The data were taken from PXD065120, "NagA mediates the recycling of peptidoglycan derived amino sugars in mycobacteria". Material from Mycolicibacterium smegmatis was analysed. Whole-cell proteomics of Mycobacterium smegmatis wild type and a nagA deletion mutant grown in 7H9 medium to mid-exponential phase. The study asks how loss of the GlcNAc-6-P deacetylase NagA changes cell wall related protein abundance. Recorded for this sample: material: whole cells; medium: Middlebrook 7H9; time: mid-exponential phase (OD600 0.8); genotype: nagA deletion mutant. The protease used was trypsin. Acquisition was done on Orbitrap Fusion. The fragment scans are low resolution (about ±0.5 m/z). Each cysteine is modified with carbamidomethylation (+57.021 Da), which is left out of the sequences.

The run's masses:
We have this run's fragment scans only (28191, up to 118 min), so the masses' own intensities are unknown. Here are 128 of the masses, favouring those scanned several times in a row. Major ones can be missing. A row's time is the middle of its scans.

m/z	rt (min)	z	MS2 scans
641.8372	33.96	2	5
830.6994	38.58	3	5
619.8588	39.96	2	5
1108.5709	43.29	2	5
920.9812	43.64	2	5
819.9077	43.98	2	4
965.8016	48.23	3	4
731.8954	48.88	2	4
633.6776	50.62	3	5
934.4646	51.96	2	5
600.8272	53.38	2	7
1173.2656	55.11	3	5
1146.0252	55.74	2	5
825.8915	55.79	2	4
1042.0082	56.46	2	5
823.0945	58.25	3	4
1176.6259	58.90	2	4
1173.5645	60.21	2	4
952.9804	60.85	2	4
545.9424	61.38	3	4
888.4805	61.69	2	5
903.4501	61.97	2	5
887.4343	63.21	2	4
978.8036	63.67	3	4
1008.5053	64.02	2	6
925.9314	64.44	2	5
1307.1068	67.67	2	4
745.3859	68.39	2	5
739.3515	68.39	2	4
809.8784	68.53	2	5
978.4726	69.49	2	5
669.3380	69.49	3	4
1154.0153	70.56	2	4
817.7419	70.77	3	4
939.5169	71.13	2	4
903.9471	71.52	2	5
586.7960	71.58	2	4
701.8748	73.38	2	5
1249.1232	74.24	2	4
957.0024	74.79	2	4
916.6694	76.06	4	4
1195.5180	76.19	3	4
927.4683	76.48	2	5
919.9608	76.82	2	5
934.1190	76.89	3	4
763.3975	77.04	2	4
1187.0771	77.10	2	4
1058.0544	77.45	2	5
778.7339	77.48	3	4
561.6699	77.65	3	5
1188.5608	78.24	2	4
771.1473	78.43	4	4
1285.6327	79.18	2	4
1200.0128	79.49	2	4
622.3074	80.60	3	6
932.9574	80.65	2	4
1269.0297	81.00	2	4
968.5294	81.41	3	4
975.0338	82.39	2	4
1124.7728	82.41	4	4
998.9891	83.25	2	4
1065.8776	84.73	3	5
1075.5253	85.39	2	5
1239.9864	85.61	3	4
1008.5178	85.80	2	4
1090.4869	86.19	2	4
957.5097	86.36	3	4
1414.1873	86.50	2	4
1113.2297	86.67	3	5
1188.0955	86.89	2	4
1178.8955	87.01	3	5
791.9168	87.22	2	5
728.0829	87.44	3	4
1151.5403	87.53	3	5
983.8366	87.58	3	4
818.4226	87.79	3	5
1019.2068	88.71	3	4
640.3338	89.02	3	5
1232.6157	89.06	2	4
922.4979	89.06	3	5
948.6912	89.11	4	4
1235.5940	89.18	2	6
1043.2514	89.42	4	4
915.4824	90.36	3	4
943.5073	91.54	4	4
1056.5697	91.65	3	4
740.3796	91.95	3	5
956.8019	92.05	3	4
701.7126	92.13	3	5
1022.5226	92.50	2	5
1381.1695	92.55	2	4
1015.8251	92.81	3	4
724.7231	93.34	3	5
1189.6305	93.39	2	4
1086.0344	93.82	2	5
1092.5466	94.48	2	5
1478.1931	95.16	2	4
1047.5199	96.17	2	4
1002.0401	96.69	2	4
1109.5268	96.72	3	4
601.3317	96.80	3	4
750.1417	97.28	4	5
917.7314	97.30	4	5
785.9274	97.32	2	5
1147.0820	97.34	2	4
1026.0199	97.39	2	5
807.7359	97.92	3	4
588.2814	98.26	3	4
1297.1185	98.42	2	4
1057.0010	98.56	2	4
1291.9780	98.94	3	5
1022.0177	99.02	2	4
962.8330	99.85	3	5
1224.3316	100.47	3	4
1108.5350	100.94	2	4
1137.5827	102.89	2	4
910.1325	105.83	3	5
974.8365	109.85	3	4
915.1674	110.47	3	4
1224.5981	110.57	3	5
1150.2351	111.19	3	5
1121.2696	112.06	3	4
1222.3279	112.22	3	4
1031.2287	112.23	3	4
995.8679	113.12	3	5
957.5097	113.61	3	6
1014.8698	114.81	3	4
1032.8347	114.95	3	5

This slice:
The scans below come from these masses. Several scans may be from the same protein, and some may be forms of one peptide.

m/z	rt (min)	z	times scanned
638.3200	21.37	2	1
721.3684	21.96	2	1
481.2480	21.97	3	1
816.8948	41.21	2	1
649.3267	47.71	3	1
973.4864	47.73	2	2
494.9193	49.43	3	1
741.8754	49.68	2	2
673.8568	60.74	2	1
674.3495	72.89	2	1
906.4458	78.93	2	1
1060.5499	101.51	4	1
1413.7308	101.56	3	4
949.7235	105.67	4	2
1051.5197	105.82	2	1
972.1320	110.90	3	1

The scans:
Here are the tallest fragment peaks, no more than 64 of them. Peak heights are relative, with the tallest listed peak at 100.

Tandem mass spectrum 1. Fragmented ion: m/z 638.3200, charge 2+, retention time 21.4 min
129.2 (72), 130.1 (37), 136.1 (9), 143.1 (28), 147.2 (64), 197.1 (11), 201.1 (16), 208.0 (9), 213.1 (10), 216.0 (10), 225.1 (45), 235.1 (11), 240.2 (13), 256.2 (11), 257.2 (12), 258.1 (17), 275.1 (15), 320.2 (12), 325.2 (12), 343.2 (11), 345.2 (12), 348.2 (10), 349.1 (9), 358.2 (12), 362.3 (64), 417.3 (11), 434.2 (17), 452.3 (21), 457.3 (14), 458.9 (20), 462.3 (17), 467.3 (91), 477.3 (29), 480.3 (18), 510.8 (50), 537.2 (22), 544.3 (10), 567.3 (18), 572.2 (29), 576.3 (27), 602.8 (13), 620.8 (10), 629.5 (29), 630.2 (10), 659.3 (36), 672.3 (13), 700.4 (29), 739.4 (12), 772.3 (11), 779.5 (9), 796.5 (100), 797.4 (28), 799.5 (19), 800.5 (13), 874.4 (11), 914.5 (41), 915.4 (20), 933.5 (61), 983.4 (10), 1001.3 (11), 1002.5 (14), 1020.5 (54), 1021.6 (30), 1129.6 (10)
Possible identities:
#1 AAISHGYVDSQK (prob. 99%)
What each peak is:
- y1-H2O, 129.2
- immonium Y, 136.1
- b2, 143.1
- y1, 147.2
- b3, 256.2
- y2-H2O, 257.2
- y2, 275.1
- b4-H2O, 325.2
- b4, 343.2
- y3-NH3, 345.2
- y3, 362.3
- a5, 452.3
- b5-H2O, 462.3
- y8^2, 467.3
- y4, 477.3
- b5, 480.3
- y9^2, 510.8
- b6, 537.2
- y10^2, 567.3
- y5, 576.3
- y11^2, 602.8
- p-H2O^2, 629.5
- b7, 700.4
- y6, 739.4
- y7, 796.5
- y7+i, 797.4
- b8, 799.5
- b9, 914.5
- b9+i, 915.4
- y8, 933.5
- b10-H2O, 983.4
- y9-H2O, 1002.5
- y9, 1020.5
- y9+i, 1021.6
- b11, 1129.6

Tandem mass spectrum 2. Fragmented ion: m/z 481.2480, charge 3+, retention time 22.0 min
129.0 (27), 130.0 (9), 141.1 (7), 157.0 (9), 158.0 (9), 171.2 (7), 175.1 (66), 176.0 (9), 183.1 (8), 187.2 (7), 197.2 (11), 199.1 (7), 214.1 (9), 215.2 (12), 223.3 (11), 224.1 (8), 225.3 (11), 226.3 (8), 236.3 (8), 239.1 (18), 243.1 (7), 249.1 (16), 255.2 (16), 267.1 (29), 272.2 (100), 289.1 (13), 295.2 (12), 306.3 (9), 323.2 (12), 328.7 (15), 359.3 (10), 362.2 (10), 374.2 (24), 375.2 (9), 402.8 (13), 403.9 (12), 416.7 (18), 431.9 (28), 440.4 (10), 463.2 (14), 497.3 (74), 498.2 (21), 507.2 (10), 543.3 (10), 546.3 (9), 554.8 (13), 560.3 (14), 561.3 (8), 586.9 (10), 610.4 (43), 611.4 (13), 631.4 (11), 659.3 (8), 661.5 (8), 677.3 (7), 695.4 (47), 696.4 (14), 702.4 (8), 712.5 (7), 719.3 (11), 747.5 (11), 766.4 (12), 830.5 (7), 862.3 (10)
Possible identities:
#1 HELTVDHIGQHR (prob. 99%)
What each peak is:
- y1, 175.1
- a2, 239.1
- b2-H2O or y4^2, 249.1
- b2, 267.1
- y2-NH3, 295.2
- y6^2, 374.2
- b7^2, 416.7
- y7^2, 431.9
- y3, 440.4
- y4, 497.3
- y4+i, 498.2
- y5, 610.4
- y5+i, 611.4
- b6-H2O, 677.3
- b6, 695.4
- b6+i, 696.4
- y6, 747.5
- y7, 862.3

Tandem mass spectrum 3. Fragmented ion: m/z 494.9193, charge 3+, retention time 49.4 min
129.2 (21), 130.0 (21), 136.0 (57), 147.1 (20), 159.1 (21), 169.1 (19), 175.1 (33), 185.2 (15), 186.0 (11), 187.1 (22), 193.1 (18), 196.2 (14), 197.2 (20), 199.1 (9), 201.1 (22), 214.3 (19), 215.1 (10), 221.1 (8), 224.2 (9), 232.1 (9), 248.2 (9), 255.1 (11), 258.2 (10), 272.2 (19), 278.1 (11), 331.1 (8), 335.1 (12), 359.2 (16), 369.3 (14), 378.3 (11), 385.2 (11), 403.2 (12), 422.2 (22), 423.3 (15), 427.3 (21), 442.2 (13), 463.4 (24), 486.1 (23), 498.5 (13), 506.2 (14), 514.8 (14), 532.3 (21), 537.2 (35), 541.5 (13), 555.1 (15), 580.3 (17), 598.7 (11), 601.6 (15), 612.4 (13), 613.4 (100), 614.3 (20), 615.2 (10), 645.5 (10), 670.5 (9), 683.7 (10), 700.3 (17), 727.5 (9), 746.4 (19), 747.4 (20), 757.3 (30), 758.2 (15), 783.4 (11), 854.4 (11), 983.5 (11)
Possible identities:
#1 DRILDIGYDSSTK (prob. 99%)
What each peak is:
- immonium Y, 136.0
- y1, 147.1
- b3^2, 193.1
- y2, 248.2
- b2-NH3, 255.1
- b2, 272.2
- y3, 335.1
- b3, 385.2
- y4, 422.2
- y5, 537.2
- b5, 613.4
- b5+i, 614.3
- y6, 700.3
- y7, 757.3
- y7+i, 758.2
- b7, 783.4

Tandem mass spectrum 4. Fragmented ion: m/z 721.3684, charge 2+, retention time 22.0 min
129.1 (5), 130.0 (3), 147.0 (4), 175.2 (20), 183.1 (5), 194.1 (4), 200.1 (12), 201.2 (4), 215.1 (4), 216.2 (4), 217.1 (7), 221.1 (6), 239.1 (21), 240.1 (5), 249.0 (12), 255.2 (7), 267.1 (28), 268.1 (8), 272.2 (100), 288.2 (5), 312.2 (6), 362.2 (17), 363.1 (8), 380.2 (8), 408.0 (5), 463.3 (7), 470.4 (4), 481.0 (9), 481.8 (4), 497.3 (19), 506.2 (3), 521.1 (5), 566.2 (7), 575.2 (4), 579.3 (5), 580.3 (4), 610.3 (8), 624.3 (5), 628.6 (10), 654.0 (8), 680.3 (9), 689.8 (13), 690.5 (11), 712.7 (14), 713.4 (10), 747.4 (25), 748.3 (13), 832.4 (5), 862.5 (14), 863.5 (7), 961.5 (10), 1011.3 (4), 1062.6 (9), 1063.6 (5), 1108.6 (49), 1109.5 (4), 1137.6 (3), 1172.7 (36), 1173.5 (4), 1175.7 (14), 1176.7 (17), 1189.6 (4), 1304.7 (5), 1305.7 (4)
Same neutral mass as scan 2, in a different charge state and at about the same time. Shared peaks include that scan's b2, y1, y4, y5, y6 and y7.
Possible identities:
#1 HELTVDHIGQHR (prob. 99%)
What each peak is:
- y1, 175.2
- a2, 239.1
- b2-H2O, 249.0
- b2, 267.1
- y2, 312.2
- b3-H2O, 362.2
- b3, 380.2
- b4-H2O, 463.3
- y4, 497.3
- y10-H2O^2, 579.3
- b5, 580.3
- y5, 610.3
- y6, 747.4
- y6+i, 748.3
- b7, 832.4
- y7, 862.5
- y7+i, 863.5
- y8, 961.5
- y9, 1062.6
- y9+i, 1063.6
- y10, 1175.7
- y11, 1304.7
- y11+i, 1305.7

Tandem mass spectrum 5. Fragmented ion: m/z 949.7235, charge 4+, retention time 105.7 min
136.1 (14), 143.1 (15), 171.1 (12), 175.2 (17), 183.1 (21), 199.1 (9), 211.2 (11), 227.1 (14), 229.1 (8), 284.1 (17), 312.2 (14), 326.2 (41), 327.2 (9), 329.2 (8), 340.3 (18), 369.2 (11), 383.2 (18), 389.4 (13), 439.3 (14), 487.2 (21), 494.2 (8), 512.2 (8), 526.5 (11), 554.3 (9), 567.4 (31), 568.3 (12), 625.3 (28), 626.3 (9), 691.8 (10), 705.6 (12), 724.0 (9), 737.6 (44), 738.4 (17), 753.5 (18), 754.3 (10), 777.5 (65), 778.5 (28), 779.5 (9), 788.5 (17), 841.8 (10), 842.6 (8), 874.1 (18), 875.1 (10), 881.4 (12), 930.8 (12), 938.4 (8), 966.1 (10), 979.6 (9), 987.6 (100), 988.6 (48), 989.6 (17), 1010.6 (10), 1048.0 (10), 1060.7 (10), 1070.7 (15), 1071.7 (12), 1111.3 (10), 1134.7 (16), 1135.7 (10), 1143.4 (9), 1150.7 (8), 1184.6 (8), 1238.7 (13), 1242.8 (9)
Possible identities:
#1 ADPLDLQGAGDQGLM(+15.99)FGYAIGDTPELM(+15.99)PLPIALAHR (prob. 99%)
What each peak is:
- immonium Y, 136.1
- y1, 175.2
- b3, 284.1
- y2, 312.2
- a4, 369.2
- y3, 383.2
- y7^2, 389.4
- b5, 512.2
- y5, 567.4
- y5+i, 568.3
- b6, 625.3
- b6+i, 626.3
- y13^2, 737.6
- b7, 753.5
- b7+i, 754.3
- y7, 777.5
- y7+i, 778.5
- y16^2, 874.1
- b9, 881.4
- b10, 938.4
- y18^2, 966.1
- y9, 987.6
- y9+i, 988.6
- y10, 1134.7
- y10+i, 1135.7
- b13, 1238.7

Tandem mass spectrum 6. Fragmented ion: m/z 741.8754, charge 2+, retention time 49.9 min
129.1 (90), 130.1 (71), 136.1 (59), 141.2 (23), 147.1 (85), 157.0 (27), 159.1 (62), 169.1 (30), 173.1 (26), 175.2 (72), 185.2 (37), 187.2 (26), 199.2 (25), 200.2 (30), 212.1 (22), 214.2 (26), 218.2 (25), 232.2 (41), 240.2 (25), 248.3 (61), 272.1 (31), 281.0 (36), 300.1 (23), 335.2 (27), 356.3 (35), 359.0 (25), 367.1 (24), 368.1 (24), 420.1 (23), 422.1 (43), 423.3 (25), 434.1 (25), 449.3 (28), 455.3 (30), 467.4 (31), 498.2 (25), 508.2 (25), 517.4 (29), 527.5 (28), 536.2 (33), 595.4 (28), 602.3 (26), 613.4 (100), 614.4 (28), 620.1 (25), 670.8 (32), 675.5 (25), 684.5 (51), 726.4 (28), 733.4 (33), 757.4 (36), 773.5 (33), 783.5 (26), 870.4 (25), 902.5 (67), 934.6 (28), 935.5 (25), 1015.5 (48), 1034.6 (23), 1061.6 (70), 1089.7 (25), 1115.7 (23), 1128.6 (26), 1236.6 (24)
The same neutral mass as scan 3, in a different charge state and at about the same time. Recurring here: that scan's b2, b5, b7, y1, y2, y3, y4 and y7.
Possible identities:
#1 DRILDIGYDSSTK (prob. 99%)
What each peak is:
- y1-H2O, 129.1
- immonium Y, 136.1
- y1, 147.1
- y2, 248.3
- b2, 272.1
- y3, 335.2
- b3-H2O, 367.1
- y4, 422.1
- b4, 498.2
- b5-H2O, 595.4
- b5, 613.4
- b5+i, 614.4
- y12^2, 684.5
- b6, 726.4
- y7, 757.4
- b7, 783.5
- y8, 870.4
- b9, 1061.6

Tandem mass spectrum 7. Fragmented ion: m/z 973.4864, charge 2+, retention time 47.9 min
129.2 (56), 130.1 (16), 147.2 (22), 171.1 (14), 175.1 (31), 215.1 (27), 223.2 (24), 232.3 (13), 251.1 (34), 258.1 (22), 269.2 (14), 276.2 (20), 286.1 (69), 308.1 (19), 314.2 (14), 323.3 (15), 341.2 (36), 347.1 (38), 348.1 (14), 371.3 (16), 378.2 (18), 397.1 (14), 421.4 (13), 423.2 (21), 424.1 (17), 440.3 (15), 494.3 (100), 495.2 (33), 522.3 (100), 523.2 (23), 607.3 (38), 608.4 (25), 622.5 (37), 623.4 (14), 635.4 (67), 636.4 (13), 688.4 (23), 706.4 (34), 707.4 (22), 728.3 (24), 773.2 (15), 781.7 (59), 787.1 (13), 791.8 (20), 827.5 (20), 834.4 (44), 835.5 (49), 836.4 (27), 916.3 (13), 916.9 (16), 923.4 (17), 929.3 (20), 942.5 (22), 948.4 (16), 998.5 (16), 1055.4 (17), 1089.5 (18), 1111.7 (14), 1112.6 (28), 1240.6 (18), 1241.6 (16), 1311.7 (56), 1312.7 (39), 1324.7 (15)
Possible identities:
#1 VDAVHIAEYNPDKFAEK (prob. 99%)
What each peak is:
- y1-H2O, 129.2
- y1, 147.2
- b2, 215.1
- a3 or y2-H2O, 258.1
- y2, 276.2
- b3, 286.1
- y3, 347.1
- y4, 494.3
- y4+i, 495.2
- b5, 522.3
- b5+i, 523.2
- y5, 622.5
- y5+i, 623.4
- b6, 635.4
- b6+i, 636.4
- b7-H2O, 688.4
- b7, 706.4
- y13^2, 781.7
- y7, 834.4
- b8, 835.5
- b8+i, 836.4
- y8, 948.4
- b9, 998.5
- y9, 1111.7
- b10, 1112.6
- y10, 1240.6
- y10+i, 1241.6
- y11, 1311.7
- y11+i, 1312.7
- b12, 1324.7

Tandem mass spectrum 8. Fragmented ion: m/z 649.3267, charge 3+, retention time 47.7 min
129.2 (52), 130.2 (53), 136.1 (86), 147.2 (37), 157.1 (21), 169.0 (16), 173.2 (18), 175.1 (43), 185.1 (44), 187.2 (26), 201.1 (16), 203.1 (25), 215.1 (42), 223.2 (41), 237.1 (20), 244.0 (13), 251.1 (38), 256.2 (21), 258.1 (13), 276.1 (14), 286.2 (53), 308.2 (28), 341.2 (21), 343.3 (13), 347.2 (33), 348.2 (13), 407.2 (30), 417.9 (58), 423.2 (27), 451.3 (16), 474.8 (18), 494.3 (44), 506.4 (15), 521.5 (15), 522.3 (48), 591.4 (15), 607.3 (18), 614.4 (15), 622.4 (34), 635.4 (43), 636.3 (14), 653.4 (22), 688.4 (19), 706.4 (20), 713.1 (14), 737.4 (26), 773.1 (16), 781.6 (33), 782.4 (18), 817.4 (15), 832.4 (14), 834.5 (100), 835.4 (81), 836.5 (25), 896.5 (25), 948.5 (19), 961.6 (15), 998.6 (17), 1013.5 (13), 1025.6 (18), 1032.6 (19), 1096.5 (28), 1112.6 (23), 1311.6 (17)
Same neutral mass as scan 7, at another charge and at about the same time. Shared peaks include scan 7's y2, y3, y4, y5, y7, y8, y11 and y13^2.
Possible identities:
#1 VDAVHIAEYNPDKFAEK (prob. 99%)
What each peak is:
- y1-H2O, 129.2
- immonium Y, 136.1
- y1, 147.2
- a2, 187.2
- b2, 215.1
- a3 or y2-H2O, 258.1
- y2, 276.1
- b3, 286.2
- y3, 347.2
- y7^2, 417.9
- y8^2, 474.8
- y4, 494.3
- y13^3, 521.5
- b5, 522.3
- y5, 622.4
- b6, 635.4
- b6+i, 636.3
- b7-H2O, 688.4
- b7, 706.4
- y12^2, 713.1
- y6, 737.4
- y13^2, 781.6
- y7-NH3 or b8-H2O, 817.4
- y7, 834.5
- y8, 948.5
- b9, 998.6
- b10, 1112.6
- y11, 1311.6

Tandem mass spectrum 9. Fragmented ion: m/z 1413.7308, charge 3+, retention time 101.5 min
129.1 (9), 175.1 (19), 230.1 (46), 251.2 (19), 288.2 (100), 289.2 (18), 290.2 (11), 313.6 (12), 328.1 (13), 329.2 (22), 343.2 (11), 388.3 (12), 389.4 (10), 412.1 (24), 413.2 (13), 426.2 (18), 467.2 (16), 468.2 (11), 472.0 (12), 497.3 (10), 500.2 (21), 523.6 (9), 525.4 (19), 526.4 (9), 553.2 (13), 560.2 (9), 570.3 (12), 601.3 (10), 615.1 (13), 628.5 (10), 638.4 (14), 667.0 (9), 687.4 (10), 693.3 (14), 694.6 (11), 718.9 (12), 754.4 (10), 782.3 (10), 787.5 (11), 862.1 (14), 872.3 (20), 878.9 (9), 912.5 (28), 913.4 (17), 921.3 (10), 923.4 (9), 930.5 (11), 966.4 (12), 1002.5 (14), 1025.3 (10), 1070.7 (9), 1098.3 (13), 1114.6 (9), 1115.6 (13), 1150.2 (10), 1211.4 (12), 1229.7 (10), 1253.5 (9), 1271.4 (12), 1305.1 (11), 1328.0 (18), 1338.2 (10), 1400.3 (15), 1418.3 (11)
Possible identities:
#1 TQVTIQYDGTTPVRLDTVVLSTQHADGIDLEGTLTPDIR (prob. 90%)
What each peak is:
- y1, 175.1
- b2, 230.1
- y2, 288.2
- b3, 329.2
- b4-H2O, 412.1
- y4, 500.2
- y5, 601.3
- y16^2, 862.1
- y8, 872.3
- y10, 1114.6
- y11, 1229.7
- b24^2, 1328.0
- y26^2, 1418.3

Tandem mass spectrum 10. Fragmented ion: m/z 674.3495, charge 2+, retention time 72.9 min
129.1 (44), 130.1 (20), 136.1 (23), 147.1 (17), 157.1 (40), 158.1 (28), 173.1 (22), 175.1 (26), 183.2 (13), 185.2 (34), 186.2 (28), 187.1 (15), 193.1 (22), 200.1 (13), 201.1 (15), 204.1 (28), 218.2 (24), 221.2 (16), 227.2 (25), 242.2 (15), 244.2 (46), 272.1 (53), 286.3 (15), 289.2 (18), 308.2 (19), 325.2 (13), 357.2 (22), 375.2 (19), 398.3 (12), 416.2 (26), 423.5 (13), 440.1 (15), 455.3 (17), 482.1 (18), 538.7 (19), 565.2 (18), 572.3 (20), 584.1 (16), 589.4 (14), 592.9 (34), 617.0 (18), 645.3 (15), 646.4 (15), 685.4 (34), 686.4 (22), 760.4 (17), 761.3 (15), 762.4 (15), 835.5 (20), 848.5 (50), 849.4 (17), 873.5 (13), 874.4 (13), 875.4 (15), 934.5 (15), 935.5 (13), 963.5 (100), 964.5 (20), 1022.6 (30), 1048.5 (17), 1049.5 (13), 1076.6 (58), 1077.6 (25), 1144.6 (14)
Possible identities:
#1 N(+0.98)GVLDYLRPDGK (prob. 98%)
What each peak is:
- y1-H2O, 129.1
- immonium Y, 136.1
- y1, 147.1
- b2, 173.1
- y2, 204.1
- a3, 244.2
- b3, 272.1
- a4, 357.2
- y4, 416.2
- y5, 572.3
- y11^2, 617.0
- b6-H2O, 645.3
- y6, 685.4
- y7, 848.5
- y7+i, 849.4
- y8, 963.5
- y8+i, 964.5
- y9, 1076.6
- y9+i, 1077.6
- b10, 1144.6

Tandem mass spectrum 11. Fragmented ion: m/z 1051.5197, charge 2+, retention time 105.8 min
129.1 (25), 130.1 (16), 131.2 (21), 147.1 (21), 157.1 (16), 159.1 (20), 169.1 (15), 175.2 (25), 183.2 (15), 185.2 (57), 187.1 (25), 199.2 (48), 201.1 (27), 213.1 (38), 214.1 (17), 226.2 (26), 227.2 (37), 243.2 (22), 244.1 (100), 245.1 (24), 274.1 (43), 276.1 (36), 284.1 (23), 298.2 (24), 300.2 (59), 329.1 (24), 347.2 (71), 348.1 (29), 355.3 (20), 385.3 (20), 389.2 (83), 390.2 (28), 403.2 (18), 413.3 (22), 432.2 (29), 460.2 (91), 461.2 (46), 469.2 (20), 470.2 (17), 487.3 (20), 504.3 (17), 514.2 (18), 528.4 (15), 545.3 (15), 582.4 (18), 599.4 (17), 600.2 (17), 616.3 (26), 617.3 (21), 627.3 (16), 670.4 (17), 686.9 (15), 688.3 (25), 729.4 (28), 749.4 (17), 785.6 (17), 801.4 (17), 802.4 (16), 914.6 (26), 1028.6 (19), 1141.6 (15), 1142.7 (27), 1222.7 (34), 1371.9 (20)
Possible identities:
#1 ICDAISDSVLDALLEQDPK (prob. 99%)
What each peak is:
- y1-H2O, 129.1
- y1, 147.1
- y2-H2O, 226.2
- y2, 244.1
- b2, 274.1
- b3, 389.2
- b3+i, 390.2
- a4, 432.2
- b4, 460.2
- y4-H2O, 469.2
- y4, 487.3
- a5, 545.3
- y5-NH3, 599.4
- y5, 616.3
- y6, 729.4
- y9, 1028.6
- y10, 1141.6

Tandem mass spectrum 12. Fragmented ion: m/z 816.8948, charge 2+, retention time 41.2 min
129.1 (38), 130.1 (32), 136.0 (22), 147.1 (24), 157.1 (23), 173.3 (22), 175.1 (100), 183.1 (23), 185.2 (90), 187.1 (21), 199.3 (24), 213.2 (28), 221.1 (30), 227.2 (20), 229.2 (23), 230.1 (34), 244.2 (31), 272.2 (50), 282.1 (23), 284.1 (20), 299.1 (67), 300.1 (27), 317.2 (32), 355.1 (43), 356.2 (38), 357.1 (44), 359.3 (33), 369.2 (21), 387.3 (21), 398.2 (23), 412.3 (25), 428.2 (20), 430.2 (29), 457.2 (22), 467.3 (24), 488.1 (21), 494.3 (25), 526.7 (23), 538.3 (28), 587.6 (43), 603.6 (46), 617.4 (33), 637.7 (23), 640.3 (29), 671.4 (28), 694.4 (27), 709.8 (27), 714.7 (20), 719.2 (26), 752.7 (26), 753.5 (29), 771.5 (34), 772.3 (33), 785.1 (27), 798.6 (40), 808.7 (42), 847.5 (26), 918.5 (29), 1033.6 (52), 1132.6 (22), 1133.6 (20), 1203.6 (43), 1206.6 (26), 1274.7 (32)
Possible identities:
#1 NDSIAVDAQTGAVTDR (prob. 99%)
What each peak is:
- y1-H2O, 157.1
- y1, 175.1
- b2-NH3, 213.2
- b2, 230.1
- y2-H2O, 272.2
- b3-H2O, 299.1
- b3, 317.2
- b4-H2O, 412.3
- b4, 430.2
- y8, 847.5
- y9, 918.5
- y10, 1033.6
- y11, 1132.6
- y11+i, 1133.6
- y12, 1203.6

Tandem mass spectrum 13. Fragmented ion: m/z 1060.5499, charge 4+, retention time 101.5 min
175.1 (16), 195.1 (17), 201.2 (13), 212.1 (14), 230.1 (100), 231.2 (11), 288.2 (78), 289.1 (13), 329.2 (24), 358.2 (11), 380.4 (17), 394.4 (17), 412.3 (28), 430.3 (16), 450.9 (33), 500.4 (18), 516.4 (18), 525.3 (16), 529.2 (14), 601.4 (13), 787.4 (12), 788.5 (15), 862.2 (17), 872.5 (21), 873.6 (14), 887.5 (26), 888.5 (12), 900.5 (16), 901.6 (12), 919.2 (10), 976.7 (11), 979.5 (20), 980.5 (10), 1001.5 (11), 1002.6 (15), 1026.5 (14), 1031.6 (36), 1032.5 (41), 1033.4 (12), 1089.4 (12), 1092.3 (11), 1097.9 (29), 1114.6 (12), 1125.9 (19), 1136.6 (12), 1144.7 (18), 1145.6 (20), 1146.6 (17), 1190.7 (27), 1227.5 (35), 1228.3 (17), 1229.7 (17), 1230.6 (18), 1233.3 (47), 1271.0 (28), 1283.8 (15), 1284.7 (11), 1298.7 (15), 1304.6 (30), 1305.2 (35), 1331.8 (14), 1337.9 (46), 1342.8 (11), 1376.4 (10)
Same neutral mass as scan 9, in a different charge state and at about the same time. The peaks in common include scan 9's y1, y2, y4, y5, y8, y10, y11 and y16^2.
Possible identities:
#1 TQVTIQYDGTTPVRLDTVVLSTQHADGIDLEGTLTPDIR (prob. 99%)
What each peak is:
- y1, 175.1
- b2-H2O, 212.1
- b2, 230.1
- y2, 288.2
- b3, 329.2
- b4-H2O, 412.3
- b4, 430.3
- y4, 500.4
- b5-H2O, 525.3
- y5, 601.4
- y16^2, 862.2
- y8, 872.5
- y8+i, 873.6
- y18^2, 976.7
- y9, 1001.5
- y31^3, 1097.9
- y10, 1114.6
- b21^2, 1144.7
- b11-H2O or y33^3, 1190.7
- y11, 1229.7
- y34^3, 1233.3
- y35^3, 1271.0
- y24^2, 1283.8
- y36^3, 1304.6
- y12, 1342.8

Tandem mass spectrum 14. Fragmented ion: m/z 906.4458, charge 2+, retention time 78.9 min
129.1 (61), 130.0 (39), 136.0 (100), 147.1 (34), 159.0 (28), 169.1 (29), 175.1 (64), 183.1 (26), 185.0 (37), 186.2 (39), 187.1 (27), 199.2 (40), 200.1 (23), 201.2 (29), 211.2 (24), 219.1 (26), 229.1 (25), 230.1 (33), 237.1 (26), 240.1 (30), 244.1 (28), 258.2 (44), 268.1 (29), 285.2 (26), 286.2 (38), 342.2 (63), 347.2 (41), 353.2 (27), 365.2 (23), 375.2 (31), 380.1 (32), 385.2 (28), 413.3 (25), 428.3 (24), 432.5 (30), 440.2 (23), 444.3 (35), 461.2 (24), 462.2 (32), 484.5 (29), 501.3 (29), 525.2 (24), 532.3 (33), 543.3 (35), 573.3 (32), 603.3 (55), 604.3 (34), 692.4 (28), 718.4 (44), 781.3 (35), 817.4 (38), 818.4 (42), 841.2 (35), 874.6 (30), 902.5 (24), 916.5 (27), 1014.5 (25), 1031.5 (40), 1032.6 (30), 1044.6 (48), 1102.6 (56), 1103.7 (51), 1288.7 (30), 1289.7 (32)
Possible identities:
#1 AGTYMSVADVVDAGSLQK (prob. 99%)
What each peak is:
- b2 or y1-H2O, 129.1
- immonium Y, 136.0
- y1, 147.1
- b3, 230.1
- a4, 365.2
- b4-H2O, 375.2
- y5, 532.3
- y6, 603.3
- b7-H2O, 692.4
- y7, 718.4
- b8, 781.3
- y8, 817.4
- y9, 916.5
- y10-NH3, 1014.5
- y10, 1031.5
- y10+i, 1032.6
- y11, 1102.6
- y13, 1288.7

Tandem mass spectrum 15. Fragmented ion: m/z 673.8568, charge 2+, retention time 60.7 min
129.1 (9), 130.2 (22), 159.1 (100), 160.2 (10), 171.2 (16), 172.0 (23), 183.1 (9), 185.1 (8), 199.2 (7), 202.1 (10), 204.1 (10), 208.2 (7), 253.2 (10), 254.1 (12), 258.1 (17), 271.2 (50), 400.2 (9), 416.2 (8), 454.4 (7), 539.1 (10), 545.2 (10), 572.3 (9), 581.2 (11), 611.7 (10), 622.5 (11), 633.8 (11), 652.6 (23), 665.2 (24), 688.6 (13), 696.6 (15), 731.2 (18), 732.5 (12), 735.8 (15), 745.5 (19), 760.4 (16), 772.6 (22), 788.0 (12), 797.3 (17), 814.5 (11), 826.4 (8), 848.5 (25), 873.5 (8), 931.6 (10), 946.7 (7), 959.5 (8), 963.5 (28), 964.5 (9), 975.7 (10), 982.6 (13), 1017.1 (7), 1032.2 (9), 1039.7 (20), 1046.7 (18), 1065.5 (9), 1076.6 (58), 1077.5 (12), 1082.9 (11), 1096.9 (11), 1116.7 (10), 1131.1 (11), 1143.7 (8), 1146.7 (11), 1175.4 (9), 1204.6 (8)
Compared with scan 10, this peptide measures about 0.99 Da lighter. The peaks in common include scan 10's y2, y4, y5, y7, y8 and y9.
Possible identities:
#1 NGVLDYLRPDGK (prob. 99%)
What each peak is:
- y1-H2O, 129.1
- b2, 172.0
- y2, 204.1
- b3-H2O, 253.2
- b3-NH3, 254.1
- b3, 271.2
- y4, 416.2
- y5, 572.3
- y7, 848.5
- y8, 963.5
- y8+i, 964.5
- y9, 1076.6
- y9+i, 1077.5
- b10, 1143.7

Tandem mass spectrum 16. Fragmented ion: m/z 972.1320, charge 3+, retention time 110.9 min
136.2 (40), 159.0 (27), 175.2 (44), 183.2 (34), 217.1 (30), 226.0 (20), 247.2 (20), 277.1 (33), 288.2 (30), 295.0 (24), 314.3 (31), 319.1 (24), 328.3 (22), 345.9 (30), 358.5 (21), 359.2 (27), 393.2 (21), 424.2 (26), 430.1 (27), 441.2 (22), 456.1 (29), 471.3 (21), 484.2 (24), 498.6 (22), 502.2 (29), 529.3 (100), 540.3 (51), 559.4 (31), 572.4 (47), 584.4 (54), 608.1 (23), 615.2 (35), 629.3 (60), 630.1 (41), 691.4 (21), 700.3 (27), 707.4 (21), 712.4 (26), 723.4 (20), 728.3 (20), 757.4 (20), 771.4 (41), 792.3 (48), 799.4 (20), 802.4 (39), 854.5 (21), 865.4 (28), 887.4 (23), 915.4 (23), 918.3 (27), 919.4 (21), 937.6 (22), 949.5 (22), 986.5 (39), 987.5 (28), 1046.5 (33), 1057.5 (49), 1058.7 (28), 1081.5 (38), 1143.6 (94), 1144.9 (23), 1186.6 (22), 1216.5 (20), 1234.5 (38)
Possible identities:
#1 TEPFTM(+15.99)DAIYTEITDLAAIFDVHER (prob. 90%)
What each peak is:
- immonium Y, 136.2
- y1, 175.2
- y5^2 or b3, 328.3
- y3-NH3, 424.2
- y3, 441.2
- y9^2, 529.3
- y4, 540.3
- b6, 723.4
- y6, 802.4
- y15^2, 865.4
- y7, 915.4
- y8, 986.5
- y8+i, 987.5
- y9, 1057.5
- y9+i, 1058.7

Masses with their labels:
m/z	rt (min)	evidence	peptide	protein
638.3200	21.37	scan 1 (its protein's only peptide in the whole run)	AAISHGYVDSQK	mtc28 (rests on one peptide)
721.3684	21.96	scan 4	HELTVDHIGQHR	Integral membrane protein (A0R6J4)
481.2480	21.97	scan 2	HELTVDHIGQHR	Integral membrane protein (A0R6J4)
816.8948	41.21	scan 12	NDSIAVDAQTGAVTDR	Integral membrane protein (A0R6J4)
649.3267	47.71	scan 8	VDAVHIAEYNPDKFAEK	Base excision DNA repair protein, HhH-GPD family protein (A0R2L4)
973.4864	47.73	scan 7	VDAVHIAEYNPDKFAEK	Base excision DNA repair protein, HhH-GPD family protein (A0R2L4)
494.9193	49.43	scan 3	DRILDIGYDSSTK	metK
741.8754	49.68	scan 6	DRILDIGYDSSTK	metK
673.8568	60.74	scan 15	NGVLDYLRPDGK	metK
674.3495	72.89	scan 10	N(+0.98)GVLDYLRPDGK	metK
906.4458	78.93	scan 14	AGTYMSVADVVDAGSLQK	Base excision DNA repair protein, HhH-GPD family protein (A0R2L4)
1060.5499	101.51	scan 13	TQVTIQYDGTTPVRLDTVVLSTQHADGIDLEGTLTPDIR	metK
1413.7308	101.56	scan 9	TQVTIQYDGTTPVRLDTVVLSTQHADGIDLEGTLTPDIR	metK
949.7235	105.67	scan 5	ADPLDLQGAGDQGLM(+15.99)FGYAIGDTPELM(+15.99)PLPIALAHR	metK
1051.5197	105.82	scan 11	ICDAISDSVLDALLEQDPK	metK
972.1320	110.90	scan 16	TEPFTM(+15.99)DAIYTEITDLAAIFDVHER	Periplasmic binding protein (A0R0Z3)

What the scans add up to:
- Scans 2, 4 and 12: 2 peptides of Integral membrane protein (MSMEG_6570, A0R6J4). These scans cover residues 67-78 and 321-336 of its 459 residues.
- Scans 3, 5, 6, 9, 10, 11, 13 and 15: 5 peptides of S-adenosylmethionine synthase (metK, A0QWT3). These scans cover residues 20-38, 72-84, 120-155 and 166-216 of its 399 residues.
- Scans 7, 8 and 14: 2 peptides of Base excision DNA repair protein, HhH-GPD family protein (MSMEG_5156, A0R2L4). These scans cover residues 52-68 and 158-175 of its 193 residues.